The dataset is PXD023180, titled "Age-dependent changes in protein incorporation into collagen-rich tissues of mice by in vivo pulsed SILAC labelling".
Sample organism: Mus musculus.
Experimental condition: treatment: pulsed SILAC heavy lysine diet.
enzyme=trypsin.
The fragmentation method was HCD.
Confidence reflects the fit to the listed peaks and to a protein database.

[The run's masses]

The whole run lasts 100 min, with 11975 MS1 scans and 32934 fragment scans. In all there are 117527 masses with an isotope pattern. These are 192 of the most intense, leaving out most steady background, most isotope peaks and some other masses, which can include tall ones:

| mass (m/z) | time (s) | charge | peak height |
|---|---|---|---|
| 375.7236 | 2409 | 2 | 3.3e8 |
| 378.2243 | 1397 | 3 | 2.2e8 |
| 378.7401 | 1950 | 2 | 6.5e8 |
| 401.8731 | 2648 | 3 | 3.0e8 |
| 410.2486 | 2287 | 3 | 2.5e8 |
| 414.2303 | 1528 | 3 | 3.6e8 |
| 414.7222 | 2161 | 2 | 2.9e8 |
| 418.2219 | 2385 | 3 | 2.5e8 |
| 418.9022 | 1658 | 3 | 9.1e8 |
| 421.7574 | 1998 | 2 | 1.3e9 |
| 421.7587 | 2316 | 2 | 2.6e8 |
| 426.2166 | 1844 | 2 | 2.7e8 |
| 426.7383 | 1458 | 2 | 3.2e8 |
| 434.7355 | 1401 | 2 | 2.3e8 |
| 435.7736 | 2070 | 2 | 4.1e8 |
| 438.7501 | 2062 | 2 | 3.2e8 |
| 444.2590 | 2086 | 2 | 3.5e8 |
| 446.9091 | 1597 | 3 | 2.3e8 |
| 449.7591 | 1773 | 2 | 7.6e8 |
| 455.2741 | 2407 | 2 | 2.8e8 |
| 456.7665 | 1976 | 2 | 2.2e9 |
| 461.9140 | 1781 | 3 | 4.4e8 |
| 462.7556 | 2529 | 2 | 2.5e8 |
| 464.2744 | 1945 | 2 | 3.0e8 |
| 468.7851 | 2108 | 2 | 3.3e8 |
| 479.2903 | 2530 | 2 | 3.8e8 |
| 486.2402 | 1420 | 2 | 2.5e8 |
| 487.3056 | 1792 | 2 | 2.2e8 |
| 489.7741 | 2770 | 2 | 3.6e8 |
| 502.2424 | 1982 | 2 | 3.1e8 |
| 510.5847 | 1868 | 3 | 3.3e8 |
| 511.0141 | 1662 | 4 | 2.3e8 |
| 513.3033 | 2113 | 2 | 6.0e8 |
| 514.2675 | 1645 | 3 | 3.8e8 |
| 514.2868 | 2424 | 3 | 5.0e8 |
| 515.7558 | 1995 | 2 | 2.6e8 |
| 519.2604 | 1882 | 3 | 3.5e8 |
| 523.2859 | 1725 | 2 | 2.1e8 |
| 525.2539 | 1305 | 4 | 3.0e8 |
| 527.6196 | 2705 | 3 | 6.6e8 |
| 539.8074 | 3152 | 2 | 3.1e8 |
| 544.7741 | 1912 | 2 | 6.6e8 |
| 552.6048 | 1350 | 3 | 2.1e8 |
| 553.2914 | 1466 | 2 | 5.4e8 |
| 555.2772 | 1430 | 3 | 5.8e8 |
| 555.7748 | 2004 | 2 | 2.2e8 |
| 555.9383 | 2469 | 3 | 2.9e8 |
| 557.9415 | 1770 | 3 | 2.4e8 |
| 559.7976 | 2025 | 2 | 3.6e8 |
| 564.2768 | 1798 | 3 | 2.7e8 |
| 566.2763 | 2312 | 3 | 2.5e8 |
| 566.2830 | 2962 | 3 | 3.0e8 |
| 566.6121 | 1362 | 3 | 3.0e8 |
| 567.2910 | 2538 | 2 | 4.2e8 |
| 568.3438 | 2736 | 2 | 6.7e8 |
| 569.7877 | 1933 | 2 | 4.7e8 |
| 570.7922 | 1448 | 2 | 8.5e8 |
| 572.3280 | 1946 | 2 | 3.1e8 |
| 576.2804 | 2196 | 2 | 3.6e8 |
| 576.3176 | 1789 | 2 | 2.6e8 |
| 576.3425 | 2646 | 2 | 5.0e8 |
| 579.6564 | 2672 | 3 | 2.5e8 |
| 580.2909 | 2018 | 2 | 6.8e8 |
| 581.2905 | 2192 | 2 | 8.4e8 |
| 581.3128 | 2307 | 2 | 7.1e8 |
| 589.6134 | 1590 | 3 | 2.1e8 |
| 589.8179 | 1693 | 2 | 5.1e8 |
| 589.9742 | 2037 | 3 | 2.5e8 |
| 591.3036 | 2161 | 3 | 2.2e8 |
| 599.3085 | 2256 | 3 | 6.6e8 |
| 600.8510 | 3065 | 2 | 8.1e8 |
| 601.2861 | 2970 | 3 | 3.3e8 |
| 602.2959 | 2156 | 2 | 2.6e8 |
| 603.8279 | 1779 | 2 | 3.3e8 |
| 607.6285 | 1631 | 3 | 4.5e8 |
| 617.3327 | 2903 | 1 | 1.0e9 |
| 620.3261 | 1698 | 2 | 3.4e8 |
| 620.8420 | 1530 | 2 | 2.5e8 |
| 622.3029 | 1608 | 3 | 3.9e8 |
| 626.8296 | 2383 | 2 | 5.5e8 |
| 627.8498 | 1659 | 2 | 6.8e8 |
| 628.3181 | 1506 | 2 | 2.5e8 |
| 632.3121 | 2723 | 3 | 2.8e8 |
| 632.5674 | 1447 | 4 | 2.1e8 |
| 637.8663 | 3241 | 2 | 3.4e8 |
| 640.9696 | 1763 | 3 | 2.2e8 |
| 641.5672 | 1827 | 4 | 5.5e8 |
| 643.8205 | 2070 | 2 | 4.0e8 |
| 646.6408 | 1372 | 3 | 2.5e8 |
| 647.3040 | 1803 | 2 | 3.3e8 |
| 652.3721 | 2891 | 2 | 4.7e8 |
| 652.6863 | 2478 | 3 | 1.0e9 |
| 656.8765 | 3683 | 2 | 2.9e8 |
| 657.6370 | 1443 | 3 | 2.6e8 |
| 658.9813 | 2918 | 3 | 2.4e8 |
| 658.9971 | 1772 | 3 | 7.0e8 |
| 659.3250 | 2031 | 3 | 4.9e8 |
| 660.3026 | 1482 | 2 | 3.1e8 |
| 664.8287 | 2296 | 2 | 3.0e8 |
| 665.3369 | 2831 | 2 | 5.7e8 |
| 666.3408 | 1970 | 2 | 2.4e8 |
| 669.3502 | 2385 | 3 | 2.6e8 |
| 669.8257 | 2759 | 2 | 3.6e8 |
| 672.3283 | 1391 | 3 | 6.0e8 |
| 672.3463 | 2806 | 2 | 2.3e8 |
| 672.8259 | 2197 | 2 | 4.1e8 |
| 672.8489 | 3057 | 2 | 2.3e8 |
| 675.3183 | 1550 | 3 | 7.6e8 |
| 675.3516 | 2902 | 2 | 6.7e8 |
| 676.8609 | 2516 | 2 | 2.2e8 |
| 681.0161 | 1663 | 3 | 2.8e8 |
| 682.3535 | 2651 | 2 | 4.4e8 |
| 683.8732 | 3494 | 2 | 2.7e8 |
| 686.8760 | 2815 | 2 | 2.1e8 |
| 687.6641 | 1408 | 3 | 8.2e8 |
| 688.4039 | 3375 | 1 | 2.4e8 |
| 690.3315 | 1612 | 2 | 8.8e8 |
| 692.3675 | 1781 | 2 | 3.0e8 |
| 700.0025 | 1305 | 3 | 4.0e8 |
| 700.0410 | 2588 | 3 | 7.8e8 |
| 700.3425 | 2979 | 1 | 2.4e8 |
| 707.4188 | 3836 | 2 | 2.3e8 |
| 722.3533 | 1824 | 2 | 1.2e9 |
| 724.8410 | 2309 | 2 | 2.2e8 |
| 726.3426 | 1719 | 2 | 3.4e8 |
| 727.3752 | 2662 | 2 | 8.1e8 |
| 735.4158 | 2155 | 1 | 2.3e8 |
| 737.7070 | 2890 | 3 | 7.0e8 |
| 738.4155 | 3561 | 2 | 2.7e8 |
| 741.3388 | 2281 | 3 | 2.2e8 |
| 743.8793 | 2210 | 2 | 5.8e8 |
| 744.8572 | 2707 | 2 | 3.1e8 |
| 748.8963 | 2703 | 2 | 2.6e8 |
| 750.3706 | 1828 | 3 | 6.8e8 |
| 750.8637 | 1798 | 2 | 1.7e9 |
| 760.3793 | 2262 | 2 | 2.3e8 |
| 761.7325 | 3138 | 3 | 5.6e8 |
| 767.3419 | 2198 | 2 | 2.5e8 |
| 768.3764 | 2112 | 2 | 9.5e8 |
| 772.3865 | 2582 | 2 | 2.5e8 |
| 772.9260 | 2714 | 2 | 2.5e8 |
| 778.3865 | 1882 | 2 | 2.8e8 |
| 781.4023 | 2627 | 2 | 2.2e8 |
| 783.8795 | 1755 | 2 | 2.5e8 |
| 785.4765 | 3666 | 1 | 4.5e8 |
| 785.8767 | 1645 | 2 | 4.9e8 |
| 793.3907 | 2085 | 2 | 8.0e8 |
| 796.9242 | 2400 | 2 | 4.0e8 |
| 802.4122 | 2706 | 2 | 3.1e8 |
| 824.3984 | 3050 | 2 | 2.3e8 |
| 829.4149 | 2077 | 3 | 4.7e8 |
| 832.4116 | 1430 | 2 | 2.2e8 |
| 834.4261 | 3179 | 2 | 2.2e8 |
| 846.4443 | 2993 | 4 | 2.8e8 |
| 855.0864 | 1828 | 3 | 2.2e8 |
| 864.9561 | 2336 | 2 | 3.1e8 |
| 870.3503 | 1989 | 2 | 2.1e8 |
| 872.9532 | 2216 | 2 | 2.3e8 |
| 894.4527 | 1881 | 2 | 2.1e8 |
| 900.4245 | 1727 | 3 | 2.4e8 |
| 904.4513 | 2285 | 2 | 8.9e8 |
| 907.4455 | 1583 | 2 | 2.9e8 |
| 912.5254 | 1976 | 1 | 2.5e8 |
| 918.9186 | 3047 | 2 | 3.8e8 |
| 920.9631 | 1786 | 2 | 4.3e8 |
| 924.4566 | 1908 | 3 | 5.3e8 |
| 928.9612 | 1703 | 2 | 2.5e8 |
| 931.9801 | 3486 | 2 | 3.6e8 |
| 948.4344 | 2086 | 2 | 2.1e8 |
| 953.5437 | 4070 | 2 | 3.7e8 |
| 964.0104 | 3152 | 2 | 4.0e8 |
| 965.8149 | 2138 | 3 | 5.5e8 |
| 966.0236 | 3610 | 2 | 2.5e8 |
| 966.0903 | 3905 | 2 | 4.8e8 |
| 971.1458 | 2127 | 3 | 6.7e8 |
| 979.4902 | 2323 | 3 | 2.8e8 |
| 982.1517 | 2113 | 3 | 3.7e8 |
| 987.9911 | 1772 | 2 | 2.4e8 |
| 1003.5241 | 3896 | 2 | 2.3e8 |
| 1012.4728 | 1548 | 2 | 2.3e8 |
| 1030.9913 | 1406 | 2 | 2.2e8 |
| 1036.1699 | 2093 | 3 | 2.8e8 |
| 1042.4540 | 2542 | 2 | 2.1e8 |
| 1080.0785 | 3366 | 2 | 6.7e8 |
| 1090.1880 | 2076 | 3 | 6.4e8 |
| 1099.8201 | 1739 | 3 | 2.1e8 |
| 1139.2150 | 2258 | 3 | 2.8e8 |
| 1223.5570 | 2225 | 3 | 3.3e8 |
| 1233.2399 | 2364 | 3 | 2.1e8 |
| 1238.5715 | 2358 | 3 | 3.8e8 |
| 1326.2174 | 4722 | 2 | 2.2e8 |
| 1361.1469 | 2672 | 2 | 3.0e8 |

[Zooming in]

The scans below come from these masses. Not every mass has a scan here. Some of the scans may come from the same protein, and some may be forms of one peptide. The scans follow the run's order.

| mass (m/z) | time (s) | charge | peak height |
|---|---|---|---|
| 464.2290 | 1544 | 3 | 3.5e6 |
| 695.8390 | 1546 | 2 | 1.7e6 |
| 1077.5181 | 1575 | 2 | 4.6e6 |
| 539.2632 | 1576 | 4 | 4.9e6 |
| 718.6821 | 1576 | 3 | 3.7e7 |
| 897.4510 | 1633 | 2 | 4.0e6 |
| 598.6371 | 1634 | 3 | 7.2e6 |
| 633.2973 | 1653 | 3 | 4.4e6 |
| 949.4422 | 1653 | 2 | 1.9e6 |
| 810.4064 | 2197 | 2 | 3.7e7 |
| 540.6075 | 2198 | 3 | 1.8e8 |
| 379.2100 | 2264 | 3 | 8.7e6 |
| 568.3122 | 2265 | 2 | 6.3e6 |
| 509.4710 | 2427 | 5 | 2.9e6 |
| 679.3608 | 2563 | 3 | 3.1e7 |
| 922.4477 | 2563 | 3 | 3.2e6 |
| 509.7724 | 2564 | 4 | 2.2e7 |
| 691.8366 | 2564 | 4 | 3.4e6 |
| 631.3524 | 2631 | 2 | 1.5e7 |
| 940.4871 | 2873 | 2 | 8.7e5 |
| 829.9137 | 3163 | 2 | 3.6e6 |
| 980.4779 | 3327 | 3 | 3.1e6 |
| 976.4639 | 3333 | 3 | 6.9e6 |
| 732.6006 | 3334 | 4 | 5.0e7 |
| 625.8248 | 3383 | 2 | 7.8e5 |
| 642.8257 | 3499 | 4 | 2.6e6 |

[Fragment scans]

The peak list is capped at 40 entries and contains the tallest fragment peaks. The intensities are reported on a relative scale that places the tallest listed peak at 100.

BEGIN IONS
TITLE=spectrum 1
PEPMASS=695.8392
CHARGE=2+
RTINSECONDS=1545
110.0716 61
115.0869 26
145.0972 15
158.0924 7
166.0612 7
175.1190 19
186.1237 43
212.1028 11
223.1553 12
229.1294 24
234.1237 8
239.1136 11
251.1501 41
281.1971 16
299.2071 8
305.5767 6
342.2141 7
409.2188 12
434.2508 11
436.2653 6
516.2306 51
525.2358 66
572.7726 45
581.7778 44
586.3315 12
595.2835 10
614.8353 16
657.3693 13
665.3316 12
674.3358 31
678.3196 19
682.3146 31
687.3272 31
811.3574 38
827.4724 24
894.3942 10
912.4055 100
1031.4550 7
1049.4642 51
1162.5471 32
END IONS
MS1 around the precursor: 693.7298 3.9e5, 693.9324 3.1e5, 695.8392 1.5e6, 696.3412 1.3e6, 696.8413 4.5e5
Assignments: {"H immonium": 110.07, "y1-NH3": 158.09, "y1": 175.12, "b2-NH3": 212.10, "int LH-CO": 223.16, "b2": 229.13, "int HT": 239.11, "int LH": 251.15, "b3": 342.21, "y3": 409.22, "y9-H2O++": 516.23, "y9++": 525.24, "y10-H2O++": 572.77, "y10++": 581.78, "y5": 595.28, "y6": 682.31, "precursor-NH3++": 687.33, "y7": 811.36, "y8-H2O": 894.39, "y8": 912.41, "y9-H2O": 1031.46, "y9": 1049.46, "y10": 1162.55}
Peptide call: AR(+0.98)LHTESGEFSR
Match confidence: 0.90
Close rivals: -

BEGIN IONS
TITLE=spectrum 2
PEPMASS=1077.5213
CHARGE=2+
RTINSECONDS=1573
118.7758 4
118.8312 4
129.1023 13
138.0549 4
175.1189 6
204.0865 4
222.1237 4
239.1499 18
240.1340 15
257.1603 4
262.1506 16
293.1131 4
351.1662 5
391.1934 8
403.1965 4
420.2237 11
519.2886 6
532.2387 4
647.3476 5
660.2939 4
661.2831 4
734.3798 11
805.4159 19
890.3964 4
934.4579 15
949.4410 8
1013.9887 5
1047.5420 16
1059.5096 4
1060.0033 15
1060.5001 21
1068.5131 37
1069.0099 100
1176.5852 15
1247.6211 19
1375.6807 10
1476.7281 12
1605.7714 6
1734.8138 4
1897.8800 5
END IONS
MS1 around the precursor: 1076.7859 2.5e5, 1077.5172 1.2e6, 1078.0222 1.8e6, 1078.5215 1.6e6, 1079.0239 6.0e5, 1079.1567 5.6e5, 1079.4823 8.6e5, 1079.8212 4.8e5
Assignments: {"y1": 175.12, "b2-H2O": 239.15, "b2-NH3": 240.13, "b2": 257.16, "y2": 262.15, "int YE": 293.11, "y3": 391.19, "b3-NH3": 403.20, "b3": 420.22, "y4": 519.29, "b4-NH3": 532.24, "y5": 647.35, "b5-H2O": 660.29, "b5-NH3": 661.28, "y6": 734.38, "y7": 805.42, "b7-NH3": 890.40, "y8": 934.46, "y16++": 949.44, "y9": 1047.54, "precursor-H2O++": 1068.51, "precursor-NH3++": 1069.01, "y10": 1176.59, "y11": 1247.62, "y12": 1375.68, "y13": 1476.73, "y14": 1605.77, "y15": 1734.81, "y16": 1897.88}
Peptide call: QKYEETQAELEASQKESR
Match confidence: 0.99
Close rivals: -

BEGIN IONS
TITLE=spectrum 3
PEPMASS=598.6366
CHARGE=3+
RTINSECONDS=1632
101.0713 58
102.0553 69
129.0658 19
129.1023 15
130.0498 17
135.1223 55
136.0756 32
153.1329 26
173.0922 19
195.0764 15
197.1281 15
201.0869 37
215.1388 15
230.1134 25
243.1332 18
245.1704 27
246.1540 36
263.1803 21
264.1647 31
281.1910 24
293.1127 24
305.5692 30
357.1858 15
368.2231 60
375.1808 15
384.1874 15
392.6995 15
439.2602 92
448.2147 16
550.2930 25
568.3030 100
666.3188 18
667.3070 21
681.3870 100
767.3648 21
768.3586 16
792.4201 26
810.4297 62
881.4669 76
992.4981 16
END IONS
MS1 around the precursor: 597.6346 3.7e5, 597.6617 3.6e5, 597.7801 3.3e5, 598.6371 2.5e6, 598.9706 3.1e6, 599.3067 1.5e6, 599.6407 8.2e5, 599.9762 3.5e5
Assignments: {"a1": 101.07, "E immonium": 102.06, "y1-H2O": 135.12, "Y immonium": 136.08, "y1": 153.13, "int AE-CO": 173.09, "int AE": 201.09, "int EL-CO": 215.14, "int TQ": 230.11, "int EL": 243.13, "b2-H2O": 245.17, "b2-NH3": 246.15, "b2": 263.18, "y2-NH3": 264.16, "y2": 281.19, "int YE": 293.11, "y3": 368.22, "b6-H2O++": 384.19, "y4": 439.26, "b7-H2O++": 448.21, "y5-H2O": 550.29, "y5": 568.30, "b5-H2O": 666.32, "b5-NH3": 667.31, "y6": 681.39, "b6-H2O": 767.36, "y7-H2O": 792.42, "y7": 810.43, "y8": 881.47, "y9-NH3": 992.50}
Peptide call: QK(+6.02)YEETQAELEASQK(+6.02)
Match confidence: 0.99
Close rivals: -

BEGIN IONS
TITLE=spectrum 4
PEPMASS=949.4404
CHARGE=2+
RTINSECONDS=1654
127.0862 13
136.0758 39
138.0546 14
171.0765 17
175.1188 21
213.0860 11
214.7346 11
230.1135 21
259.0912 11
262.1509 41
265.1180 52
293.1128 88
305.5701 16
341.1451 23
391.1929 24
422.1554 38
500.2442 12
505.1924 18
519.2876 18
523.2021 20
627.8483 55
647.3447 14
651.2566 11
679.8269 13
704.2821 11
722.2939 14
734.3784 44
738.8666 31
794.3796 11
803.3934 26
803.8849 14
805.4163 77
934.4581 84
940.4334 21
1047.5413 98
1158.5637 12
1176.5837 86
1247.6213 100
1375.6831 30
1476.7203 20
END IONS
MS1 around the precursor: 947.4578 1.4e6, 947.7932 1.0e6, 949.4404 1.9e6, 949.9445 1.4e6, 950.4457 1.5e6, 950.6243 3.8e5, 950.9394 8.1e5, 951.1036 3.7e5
Relative to scan 2, the neutral mass is about 256.16 Da lighter. Recurring here: that scan's y6, y7, y8, y9, y10, y11, y12 and y13.
Assignments: {"Y immonium": 136.08, "y1": 175.12, "int TQ": 230.11, "int EE": 259.09, "y2": 262.15, "a2": 265.12, "b2": 293.11, "y3": 391.19, "b3": 422.16, "b4-H2O": 505.19, "y4": 519.29, "b4": 523.20, "y5": 647.34, "b5": 651.26, "y12-NH3++": 679.83, "b6-H2O": 704.28, "b6": 722.29, "y6": 734.38, "y13++": 738.87, "y14-H2O++": 794.38, "y14++": 803.39, "y7": 805.42, "y8": 934.46, "precursor-H2O++": 940.43, "y9": 1047.54, "y10-H2O": 1158.56, "y10": 1176.58, "y11": 1247.62, "y12": 1375.68, "y13": 1476.72}
Peptide call: YEETQAELEASQKESR
Match confidence: 0.99
Close rivals: -

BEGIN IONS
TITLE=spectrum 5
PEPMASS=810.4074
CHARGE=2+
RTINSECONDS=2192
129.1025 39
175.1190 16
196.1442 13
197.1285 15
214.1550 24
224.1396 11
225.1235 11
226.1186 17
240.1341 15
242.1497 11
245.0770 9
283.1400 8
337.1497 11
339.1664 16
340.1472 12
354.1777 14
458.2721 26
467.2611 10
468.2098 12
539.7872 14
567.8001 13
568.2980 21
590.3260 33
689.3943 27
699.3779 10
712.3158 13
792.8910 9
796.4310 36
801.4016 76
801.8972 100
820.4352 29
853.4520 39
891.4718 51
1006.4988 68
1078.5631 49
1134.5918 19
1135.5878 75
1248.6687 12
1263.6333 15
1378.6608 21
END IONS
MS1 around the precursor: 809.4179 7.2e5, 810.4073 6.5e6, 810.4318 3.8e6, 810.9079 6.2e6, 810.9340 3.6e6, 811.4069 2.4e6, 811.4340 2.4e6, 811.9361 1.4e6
Assignments: {"y1": 175.12, "a2": 214.16, "b2-H2O": 224.14, "b2-NH3": 225.12, "b2": 242.15, "int DE": 245.08, "b3-H2O": 339.17, "b3-NH3": 340.15, "b4-H2O": 468.21, "y10++": 567.80, "y5": 590.33, "y6": 689.39, "b6-NH3": 712.32, "precursor-H2O++": 801.40, "precursor-NH3++": 801.90, "y7": 820.44, "y8": 891.47, "y9": 1006.50, "y10": 1134.59, "y11": 1263.63, "y12": 1378.66}
Peptide call: QLDEKDAMVSQLSR
Match confidence: 0.99
Close rivals: -

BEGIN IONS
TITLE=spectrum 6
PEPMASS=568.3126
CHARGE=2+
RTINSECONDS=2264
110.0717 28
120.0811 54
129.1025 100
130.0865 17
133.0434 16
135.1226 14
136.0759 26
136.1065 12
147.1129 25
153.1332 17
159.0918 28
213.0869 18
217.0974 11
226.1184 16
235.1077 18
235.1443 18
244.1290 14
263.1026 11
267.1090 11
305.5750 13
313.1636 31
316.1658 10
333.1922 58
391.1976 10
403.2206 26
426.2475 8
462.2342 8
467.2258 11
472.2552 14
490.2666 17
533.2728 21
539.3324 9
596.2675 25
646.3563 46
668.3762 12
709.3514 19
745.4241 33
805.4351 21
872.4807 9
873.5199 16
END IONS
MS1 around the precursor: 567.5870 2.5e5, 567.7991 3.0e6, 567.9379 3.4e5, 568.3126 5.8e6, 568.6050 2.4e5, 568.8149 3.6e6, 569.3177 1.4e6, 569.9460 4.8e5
Assignments: {"F immonium": 120.08, "y1-H2O": 129.10, "y1-NH3": 130.09, "y1": 147.11, "W immonium": 159.09, "a2": 235.11, "int DK": 244.13, "b2": 263.10, "y2-NH3": 316.17, "y2": 333.19, "b3": 391.20, "y3": 462.23, "b4-H2O": 472.26, "b4": 490.27, "y4": 533.27, "y5": 646.36, "y6": 745.42, "y7": 873.52}
Peptide call: FDKVLAEWK
Match confidence: 0.99
Close rivals: -

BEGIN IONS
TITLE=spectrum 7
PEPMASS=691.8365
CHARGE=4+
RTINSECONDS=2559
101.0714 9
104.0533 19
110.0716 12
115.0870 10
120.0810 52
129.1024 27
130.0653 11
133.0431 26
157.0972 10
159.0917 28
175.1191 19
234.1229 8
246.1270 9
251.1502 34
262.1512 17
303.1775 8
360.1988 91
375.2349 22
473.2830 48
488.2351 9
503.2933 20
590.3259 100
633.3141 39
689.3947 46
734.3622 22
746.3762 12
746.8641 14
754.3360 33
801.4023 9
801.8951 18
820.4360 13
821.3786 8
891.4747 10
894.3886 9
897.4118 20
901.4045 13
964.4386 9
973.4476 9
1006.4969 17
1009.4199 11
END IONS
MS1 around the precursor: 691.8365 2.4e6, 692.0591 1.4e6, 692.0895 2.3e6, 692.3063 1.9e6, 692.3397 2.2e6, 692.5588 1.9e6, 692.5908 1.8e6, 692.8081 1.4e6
Compared with scan 5, the neutral mass is about 1144.52 Da heavier. Recurring here: that scan's y1, y5, y6, y7, y8 and y9.
Assignments: {"Q immonium": 101.07, "M immonium": 104.05, "H immonium": 110.07, "F immonium": 120.08, "y1": 175.12, "b2": 251.15, "y2": 262.15, "y3": 375.23, "y4": 503.29, "y5": 590.33, "y6": 689.39, "y13++": 746.38, "b7": 754.34, "y14-H2O++": 801.90, "y7": 820.44, "y8": 891.47, "b8": 901.40, "b17-NH3++": 964.44, "y9": 1006.50}
Peptide call: LHTESGEFSRQ(+0.98)LDEKDAMVSQLSR
Match confidence: 0.70
Close rivals: LHTESGEFSRQLDEKDAMVSQLSR picked at isotope +1 (0.20)
A deamidated peptide is hard to tell from a heavier isotope of the unmodified one.

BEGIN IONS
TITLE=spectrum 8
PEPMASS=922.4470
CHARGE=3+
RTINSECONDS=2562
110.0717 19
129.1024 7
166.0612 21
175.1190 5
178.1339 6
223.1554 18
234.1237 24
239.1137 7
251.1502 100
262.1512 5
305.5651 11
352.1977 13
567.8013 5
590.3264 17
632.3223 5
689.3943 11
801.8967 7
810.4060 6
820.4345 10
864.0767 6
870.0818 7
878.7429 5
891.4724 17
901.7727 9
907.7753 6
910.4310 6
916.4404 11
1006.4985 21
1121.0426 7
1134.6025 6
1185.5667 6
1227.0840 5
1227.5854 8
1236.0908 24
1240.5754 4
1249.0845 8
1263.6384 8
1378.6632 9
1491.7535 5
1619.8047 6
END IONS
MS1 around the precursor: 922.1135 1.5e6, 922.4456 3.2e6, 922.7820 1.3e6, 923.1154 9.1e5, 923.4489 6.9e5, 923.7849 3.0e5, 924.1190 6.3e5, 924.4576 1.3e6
Assignments: {"H immonium": 110.07, "y1": 175.12, "a2": 223.16, "int HT": 239.11, "b2": 251.15, "y2": 262.15, "b3": 352.20, "y10++": 567.80, "y5": 590.33, "y11++": 632.32, "y6": 689.39, "y14-NH3++": 801.90, "y14++": 810.41, "y7": 820.43, "y8": 891.47, "y9": 1006.50, "y10": 1134.60, "y11": 1263.64, "y12": 1378.66, "y13": 1491.75, "y14": 1619.80}
Peptide call: LHTESGEFSRQLDEKDAMVSQLSR picked at isotope +2
Match confidence: 0.50
Close rivals: LHTESGEFSRQ(+0.98)LDEKDAMVSQLSR picked at isotope +1 (0.35)
A deamidated peptide is hard to tell from a heavier isotope of the unmodified one.

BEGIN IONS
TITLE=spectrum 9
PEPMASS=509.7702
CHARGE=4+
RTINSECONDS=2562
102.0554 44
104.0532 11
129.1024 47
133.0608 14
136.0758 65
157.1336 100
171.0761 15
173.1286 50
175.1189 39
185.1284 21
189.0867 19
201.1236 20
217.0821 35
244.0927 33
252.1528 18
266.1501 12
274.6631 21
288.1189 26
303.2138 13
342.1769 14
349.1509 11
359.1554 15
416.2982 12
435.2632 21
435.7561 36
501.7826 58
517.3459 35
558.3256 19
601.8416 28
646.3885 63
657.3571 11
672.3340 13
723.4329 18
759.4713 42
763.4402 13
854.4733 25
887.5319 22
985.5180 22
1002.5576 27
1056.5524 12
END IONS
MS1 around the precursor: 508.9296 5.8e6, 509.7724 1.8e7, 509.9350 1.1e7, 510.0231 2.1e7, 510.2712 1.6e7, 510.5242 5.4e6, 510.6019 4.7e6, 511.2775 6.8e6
Assignments: {"E immonium": 102.06, "Y immonium": 136.08, "int SL-CO": 173.13, "y1": 175.12, "int ES-CO": 189.09, "int SL": 201.12, "int ES": 217.08, "int DQ": 244.09, "y2": 303.21, "int NAY": 349.15, "y3": 416.30, "y7-H2O++": 435.26, "y7-NH3++": 435.76, "y8++": 501.78, "y4": 517.35, "y9++": 558.33, "y10++": 601.84, "y5": 646.39, "y11-H2O++": 657.36, "y6": 759.47, "y7": 887.53, "y8": 1002.56}
Peptide call: VKNAYEESLDQLETLKR
Match confidence: 0.99
Close rivals: -

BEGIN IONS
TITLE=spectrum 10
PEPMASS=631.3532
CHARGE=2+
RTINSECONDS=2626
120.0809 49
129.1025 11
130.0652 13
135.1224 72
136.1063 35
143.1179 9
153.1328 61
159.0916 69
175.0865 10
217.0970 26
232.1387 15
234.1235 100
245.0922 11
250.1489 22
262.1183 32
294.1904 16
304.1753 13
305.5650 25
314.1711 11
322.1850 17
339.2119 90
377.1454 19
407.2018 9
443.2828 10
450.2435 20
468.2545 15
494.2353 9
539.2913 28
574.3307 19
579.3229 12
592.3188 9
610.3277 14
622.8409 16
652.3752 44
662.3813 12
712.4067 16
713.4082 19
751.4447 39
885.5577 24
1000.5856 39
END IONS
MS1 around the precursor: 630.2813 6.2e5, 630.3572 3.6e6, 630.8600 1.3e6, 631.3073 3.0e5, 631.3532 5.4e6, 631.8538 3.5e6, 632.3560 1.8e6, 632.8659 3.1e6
Assignments: {"F immonium": 120.08, "y1-H2O": 135.12, "y1-NH3": 136.11, "y1": 153.13, "W immonium": 159.09, "a2": 234.12, "b2-NH3": 245.09, "int DK(+6.02)": 250.15, "b2": 262.12, "int LAE": 314.17, "y2-NH3": 322.19, "y2": 339.21, "b3": 377.15, "y7++": 443.28, "y3-H2O": 450.24, "y3": 468.25, "b4-NH3": 494.24, "y4": 539.29, "y9++": 574.33, "b5-H2O": 592.32, "b5": 610.33, "precursor-NH3++": 622.84, "y5": 652.38, "y6": 751.44, "y7": 885.56, "y8": 1000.59}
Peptide call: NFDK(+6.02)VLAEWK(+6.02)
Match confidence: 0.99
Close rivals: -

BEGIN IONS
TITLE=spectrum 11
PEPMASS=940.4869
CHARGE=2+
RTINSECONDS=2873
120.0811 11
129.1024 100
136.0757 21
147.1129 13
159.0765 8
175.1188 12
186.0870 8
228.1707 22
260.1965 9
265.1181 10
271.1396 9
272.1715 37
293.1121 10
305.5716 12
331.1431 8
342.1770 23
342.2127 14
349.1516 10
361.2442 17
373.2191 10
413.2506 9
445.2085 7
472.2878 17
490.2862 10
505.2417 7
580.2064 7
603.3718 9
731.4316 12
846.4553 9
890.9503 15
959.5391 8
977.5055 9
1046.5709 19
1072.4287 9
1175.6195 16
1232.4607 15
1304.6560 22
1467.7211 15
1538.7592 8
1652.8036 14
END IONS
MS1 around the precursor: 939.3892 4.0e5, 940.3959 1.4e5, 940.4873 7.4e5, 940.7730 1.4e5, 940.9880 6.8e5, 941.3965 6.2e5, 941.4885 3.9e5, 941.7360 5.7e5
Compared with scan 9, the neutral mass is about 156.09 Da lighter. Shifted by that mass: scan 9's y4 to 361.24 (y3 here), y5 to 490.29 (y4 here), y6 to 603.37 (y5 here), y7 to 731.43 (y6 here), y8 to 846.46 (y7 here).
Assignments: {"y1-H2O": 129.10, "Y immonium": 136.08, "y1": 147.11, "int NA": 186.09, "b2": 228.17, "y2": 260.20, "int YE-CO": 265.12, "int YE": 293.11, "b3": 342.21, "int NAY": 349.15, "y3": 361.24, "b4": 413.25, "y4": 490.29, "y5": 603.37, "y6": 731.43, "y7": 846.46, "y15++": 890.95, "y8": 959.54, "y9": 1046.57, "y10": 1175.62, "y11": 1304.66, "y12": 1467.72, "y13": 1538.76, "y14": 1652.80}
Peptide call: VKNAYEESLDQLETLK
Match confidence: 0.99
Close rivals: -

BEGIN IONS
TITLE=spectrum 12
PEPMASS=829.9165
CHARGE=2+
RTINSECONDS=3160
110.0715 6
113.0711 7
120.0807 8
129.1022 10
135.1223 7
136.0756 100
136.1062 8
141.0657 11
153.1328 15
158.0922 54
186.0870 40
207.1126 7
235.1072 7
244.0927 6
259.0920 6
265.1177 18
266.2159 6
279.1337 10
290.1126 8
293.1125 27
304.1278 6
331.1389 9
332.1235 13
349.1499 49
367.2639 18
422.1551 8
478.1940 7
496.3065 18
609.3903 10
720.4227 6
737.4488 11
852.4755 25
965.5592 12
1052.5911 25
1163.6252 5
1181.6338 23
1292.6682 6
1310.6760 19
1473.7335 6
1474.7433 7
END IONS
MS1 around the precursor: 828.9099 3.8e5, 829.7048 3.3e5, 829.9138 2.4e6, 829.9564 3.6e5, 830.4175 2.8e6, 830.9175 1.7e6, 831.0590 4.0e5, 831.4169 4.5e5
Assignments: {"y1-H2O": 135.12, "Y immonium": 136.08, "y1-NH3": 136.11, "y1": 153.13, "a2": 158.09, "b2": 186.09, "int AY-CO": 207.11, "int AY": 235.11, "int DQ": 244.09, "int EE": 259.09, "int YE-CO": 265.12, "y2": 266.22, "int YE": 293.11, "b3-H2O": 331.14, "b3-NH3": 332.12, "b3": 349.15, "y3": 367.26, "int YEE": 422.16, "b4": 478.19, "y4": 496.31, "y5": 609.39, "y6-NH3": 720.42, "y6": 737.45, "y7": 852.48, "y8": 965.56, "y9": 1052.59, "y10-H2O": 1163.63, "y10": 1181.63, "y11-H2O": 1292.67, "y11": 1310.68, "y12": 1473.73, "y12 isotope": 1474.74}
Peptide call: NAYEESLDQLETLK(+6.02)
Match confidence: 0.99
Close rivals: -

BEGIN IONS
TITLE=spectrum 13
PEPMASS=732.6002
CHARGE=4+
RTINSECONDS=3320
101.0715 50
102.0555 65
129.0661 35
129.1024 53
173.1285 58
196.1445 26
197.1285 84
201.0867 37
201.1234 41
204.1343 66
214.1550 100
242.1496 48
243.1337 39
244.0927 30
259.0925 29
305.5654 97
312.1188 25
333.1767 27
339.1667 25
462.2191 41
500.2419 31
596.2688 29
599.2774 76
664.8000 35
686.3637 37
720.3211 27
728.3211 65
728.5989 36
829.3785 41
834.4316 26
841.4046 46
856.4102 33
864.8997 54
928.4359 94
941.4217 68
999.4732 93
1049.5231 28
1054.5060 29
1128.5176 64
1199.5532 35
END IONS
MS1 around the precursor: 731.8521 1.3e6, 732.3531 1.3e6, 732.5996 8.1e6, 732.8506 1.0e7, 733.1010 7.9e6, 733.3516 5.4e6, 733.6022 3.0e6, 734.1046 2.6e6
Assignments: {"a1": 101.07, "E immonium": 102.06, "y1-H2O": 129.10, "int SL-CO": 173.13, "int EA": 201.09, "int SL": 201.12, "y2": 204.13, "a2": 214.16, "b2": 242.15, "int EL": 243.13, "int DQ": 244.09, "int EE": 259.09, "y3": 333.18, "b3-H2O": 339.17, "y4": 462.22, "y9++": 500.24, "b5-H2O": 596.27, "y5": 599.28, "y12++": 664.80, "y13-H2O++": 720.32, "y6": 728.32, "y15++": 829.38, "y7": 841.40, "b15-NH3++": 856.41, "y16++": 864.90, "y8": 928.44, "b8-NH3": 941.42, "y9": 999.47, "b9-NH3": 1054.51, "y10": 1128.52, "y11": 1199.55}
Peptide call: QIDQEKSELQASLEEAEASLEHEEGK
Match confidence: 0.99
Close rivals: -

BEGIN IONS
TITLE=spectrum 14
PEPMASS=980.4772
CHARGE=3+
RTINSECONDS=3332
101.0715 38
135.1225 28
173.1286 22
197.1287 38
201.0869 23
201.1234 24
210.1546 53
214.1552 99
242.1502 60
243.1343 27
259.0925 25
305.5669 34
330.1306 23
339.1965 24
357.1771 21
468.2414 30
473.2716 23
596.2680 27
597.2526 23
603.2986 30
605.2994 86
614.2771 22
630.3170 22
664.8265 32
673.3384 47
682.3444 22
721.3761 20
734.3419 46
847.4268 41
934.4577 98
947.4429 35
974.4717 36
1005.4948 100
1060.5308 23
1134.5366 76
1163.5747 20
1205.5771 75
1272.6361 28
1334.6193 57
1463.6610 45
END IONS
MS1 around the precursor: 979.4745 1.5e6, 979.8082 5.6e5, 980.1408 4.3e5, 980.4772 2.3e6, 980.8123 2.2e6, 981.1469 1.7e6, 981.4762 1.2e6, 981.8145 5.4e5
Assignments: {"a1": 101.07, "y1-H2O": 135.12, "int SL-CO": 173.13, "int EA": 201.09, "int SL": 201.12, "y2": 210.15, "a2": 214.16, "b2": 242.15, "int EL": 243.13, "int EE": 259.09, "int EEA": 330.13, "y3": 339.20, "b3": 357.18, "y4": 468.24, "b5-H2O": 596.27, "b5-NH3": 597.25, "y5": 605.30, "b5": 614.28, "b11-NH3++": 630.32, "b12-H2O++": 673.34, "b12++": 682.34, "y6": 734.34, "y7": 847.43, "y8": 934.46, "b8-NH3": 947.44, "precursor-H2O+++": 974.47, "y9": 1005.49, "b9-NH3": 1060.53, "y10": 1134.54, "y21++": 1163.57, "y11": 1205.58, "y12": 1334.62, "y13": 1463.66}
Peptide call: QIDQEK(+6.02)SELQASLEEAEASLEHEEGK(+6.02)
Match confidence: 0.99
Close rivals: -

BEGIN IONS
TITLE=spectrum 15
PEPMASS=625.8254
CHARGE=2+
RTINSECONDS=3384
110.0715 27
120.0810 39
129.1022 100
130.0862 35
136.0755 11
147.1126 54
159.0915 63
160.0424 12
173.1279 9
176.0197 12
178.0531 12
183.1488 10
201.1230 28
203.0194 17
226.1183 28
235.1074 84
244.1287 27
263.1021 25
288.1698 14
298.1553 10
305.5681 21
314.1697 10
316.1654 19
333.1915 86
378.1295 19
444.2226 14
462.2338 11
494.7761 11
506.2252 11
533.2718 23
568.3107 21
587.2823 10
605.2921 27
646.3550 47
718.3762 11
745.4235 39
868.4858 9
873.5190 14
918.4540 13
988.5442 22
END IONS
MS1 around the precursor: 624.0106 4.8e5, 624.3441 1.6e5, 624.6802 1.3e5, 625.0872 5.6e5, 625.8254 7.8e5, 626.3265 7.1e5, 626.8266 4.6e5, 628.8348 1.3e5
Relative to scan 6, this peptide measures about 115.03 Da heavier. Shared peaks include scan 6's y1, y2, y3, y4, y5, y6 and y7. Moved by the same mass: scan 6's b2 to 378.13 (b3 here), b3 to 506.23 (b4 here), b4 to 605.29 (b5 here).
Assignments: {"F immonium": 120.08, "y1-H2O": 129.10, "y1-NH3": 130.09, "y1": 147.11, "W immonium": 159.09, "a2": 235.11, "int DK": 244.13, "b2": 263.10, "int LAE": 314.17, "y2-NH3": 316.17, "y2": 333.19, "b3": 378.13, "y3-H2O": 444.22, "y3": 462.23, "y8++": 494.78, "b4": 506.23, "y4": 533.27, "y9++": 568.31, "b5-H2O": 587.28, "b5": 605.29, "y5": 646.36, "b6": 718.38, "y6": 745.42, "y7": 873.52, "b8": 918.45, "y8": 988.54}
Peptide call: N(+0.98)FDKVLAEWK
Match confidence: 0.99
Close rivals: -

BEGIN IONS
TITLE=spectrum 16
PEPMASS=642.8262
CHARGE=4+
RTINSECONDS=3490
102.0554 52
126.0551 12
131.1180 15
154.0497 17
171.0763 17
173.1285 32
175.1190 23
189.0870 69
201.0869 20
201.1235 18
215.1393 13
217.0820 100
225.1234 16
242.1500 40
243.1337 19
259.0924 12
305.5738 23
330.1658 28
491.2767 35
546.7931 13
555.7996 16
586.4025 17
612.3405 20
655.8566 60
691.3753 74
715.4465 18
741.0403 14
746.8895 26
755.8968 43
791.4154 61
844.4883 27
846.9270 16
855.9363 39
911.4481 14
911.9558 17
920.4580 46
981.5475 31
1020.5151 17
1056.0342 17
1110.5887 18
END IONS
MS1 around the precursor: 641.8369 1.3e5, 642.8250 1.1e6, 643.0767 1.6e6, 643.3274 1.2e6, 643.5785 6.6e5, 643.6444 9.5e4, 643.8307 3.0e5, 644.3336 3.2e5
Assignments: {"E immonium": 102.06, "int SL-CO": 173.13, "y1": 175.12, "a2": 189.09, "int EA": 201.09, "int SL": 201.12, "int EL-CO": 215.14, "b2": 217.08, "int EL-H2O": 225.12, "int LQ": 242.15, "int EL": 243.13, "int EE": 259.09, "b3": 330.17, "y8++": 491.28, "y9-H2O++": 546.79, "y9++": 555.80, "y5": 586.40, "y10++": 612.34, "y11++": 655.86, "y12++": 691.38, "y6": 715.45, "y13-H2O++": 746.89, "y13++": 755.90, "y14++": 791.42, "y7": 844.49, "y15-H2O++": 846.93, "y15++": 855.94, "y16-H2O++": 911.45, "y16-H2O++ isotope": 911.96, "y16++": 920.46, "y8": 981.55, "y18++": 1020.52, "y19++": 1056.03, "y9": 1110.59}
Peptide call: SELQASLEEAEASLEHEEGKILR
Match confidence: 0.99
Close rivals: -

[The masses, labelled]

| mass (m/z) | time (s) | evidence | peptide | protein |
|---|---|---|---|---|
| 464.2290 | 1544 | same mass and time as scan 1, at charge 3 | AR(+0.98)LHTESGEFSR | Myh4 |
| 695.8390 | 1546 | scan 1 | AR(+0.98)LHTESGEFSR | Myh4 |
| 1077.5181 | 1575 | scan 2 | QKYEETQAELEASQKESR | Myh4 |
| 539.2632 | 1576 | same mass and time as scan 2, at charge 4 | QKYEETQAELEASQKESR | Myh4 |
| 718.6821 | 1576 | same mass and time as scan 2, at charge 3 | QKYEETQAELEASQKESR | Myh4 |
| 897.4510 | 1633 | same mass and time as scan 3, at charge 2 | QK(+6.02)YEETQAELEASQK(+6.02) | Myh4 |
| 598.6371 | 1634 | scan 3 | QK(+6.02)YEETQAELEASQK(+6.02) | Myh4 |
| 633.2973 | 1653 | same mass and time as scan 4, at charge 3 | YEETQAELEASQKESR | Myh4 |
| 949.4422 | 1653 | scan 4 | YEETQAELEASQKESR | Myh4 |
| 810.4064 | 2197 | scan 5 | QLDEKDAMVSQLSR | Myh4 |
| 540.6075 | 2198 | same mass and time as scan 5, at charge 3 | QLDEKDAMVSQLSR | Myh4 |
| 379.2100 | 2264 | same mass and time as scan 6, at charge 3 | FDKVLAEWK | Myh4 (or a close relative) |
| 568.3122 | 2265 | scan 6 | FDKVLAEWK | Myh4 (or a close relative) |
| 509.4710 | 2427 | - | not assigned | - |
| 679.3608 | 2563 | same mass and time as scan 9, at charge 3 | VKNAYEESLDQLETLKR | Myh4 |
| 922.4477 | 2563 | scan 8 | LHTESGEFSRQLDEKDAMVSQLSR picked at isotope +2 (uncertain) | Myh4 |
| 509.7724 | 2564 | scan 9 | VKNAYEESLDQLETLKR | Myh4 |
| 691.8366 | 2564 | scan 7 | LHTESGEFSRQ(+0.98)LDEKDAMVSQLSR (uncertain) | Myh4 |
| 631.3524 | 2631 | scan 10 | NFDK(+6.02)VLAEWK(+6.02) | Myh4 (or a close relative) |
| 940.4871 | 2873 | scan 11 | VKNAYEESLDQLETLK | Myh4 |
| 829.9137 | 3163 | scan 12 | NAYEESLDQLETLK(+6.02) | Myh4 (or a close relative) |
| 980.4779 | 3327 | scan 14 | QIDQEK(+6.02)SELQASLEEAEASLEHEEGK(+6.02) | Myh4 |
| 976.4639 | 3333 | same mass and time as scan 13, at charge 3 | QIDQEKSELQASLEEAEASLEHEEGK | Myh4 |
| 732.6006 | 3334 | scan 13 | QIDQEKSELQASLEEAEASLEHEEGK | Myh4 |
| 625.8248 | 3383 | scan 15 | N(+0.98)FDKVLAEWK | Myh4 (or a close relative) |
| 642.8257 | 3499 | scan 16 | SELQASLEEAEASLEHEEGKILR | Myh4 |

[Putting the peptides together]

- Scans 1, 2, 3, 4, 5, 6, 7, 8, 9, 10, 11, 12, 13, 14, 15 and 16: 13 peptides of Myosin-4 (Myh4, Q5SX39). These scans cover residues 1282-1307, 1452-1479, 1488-1504 and 1536-1564 of its 1939 residues. 3 of the peptides could also come from a close relative.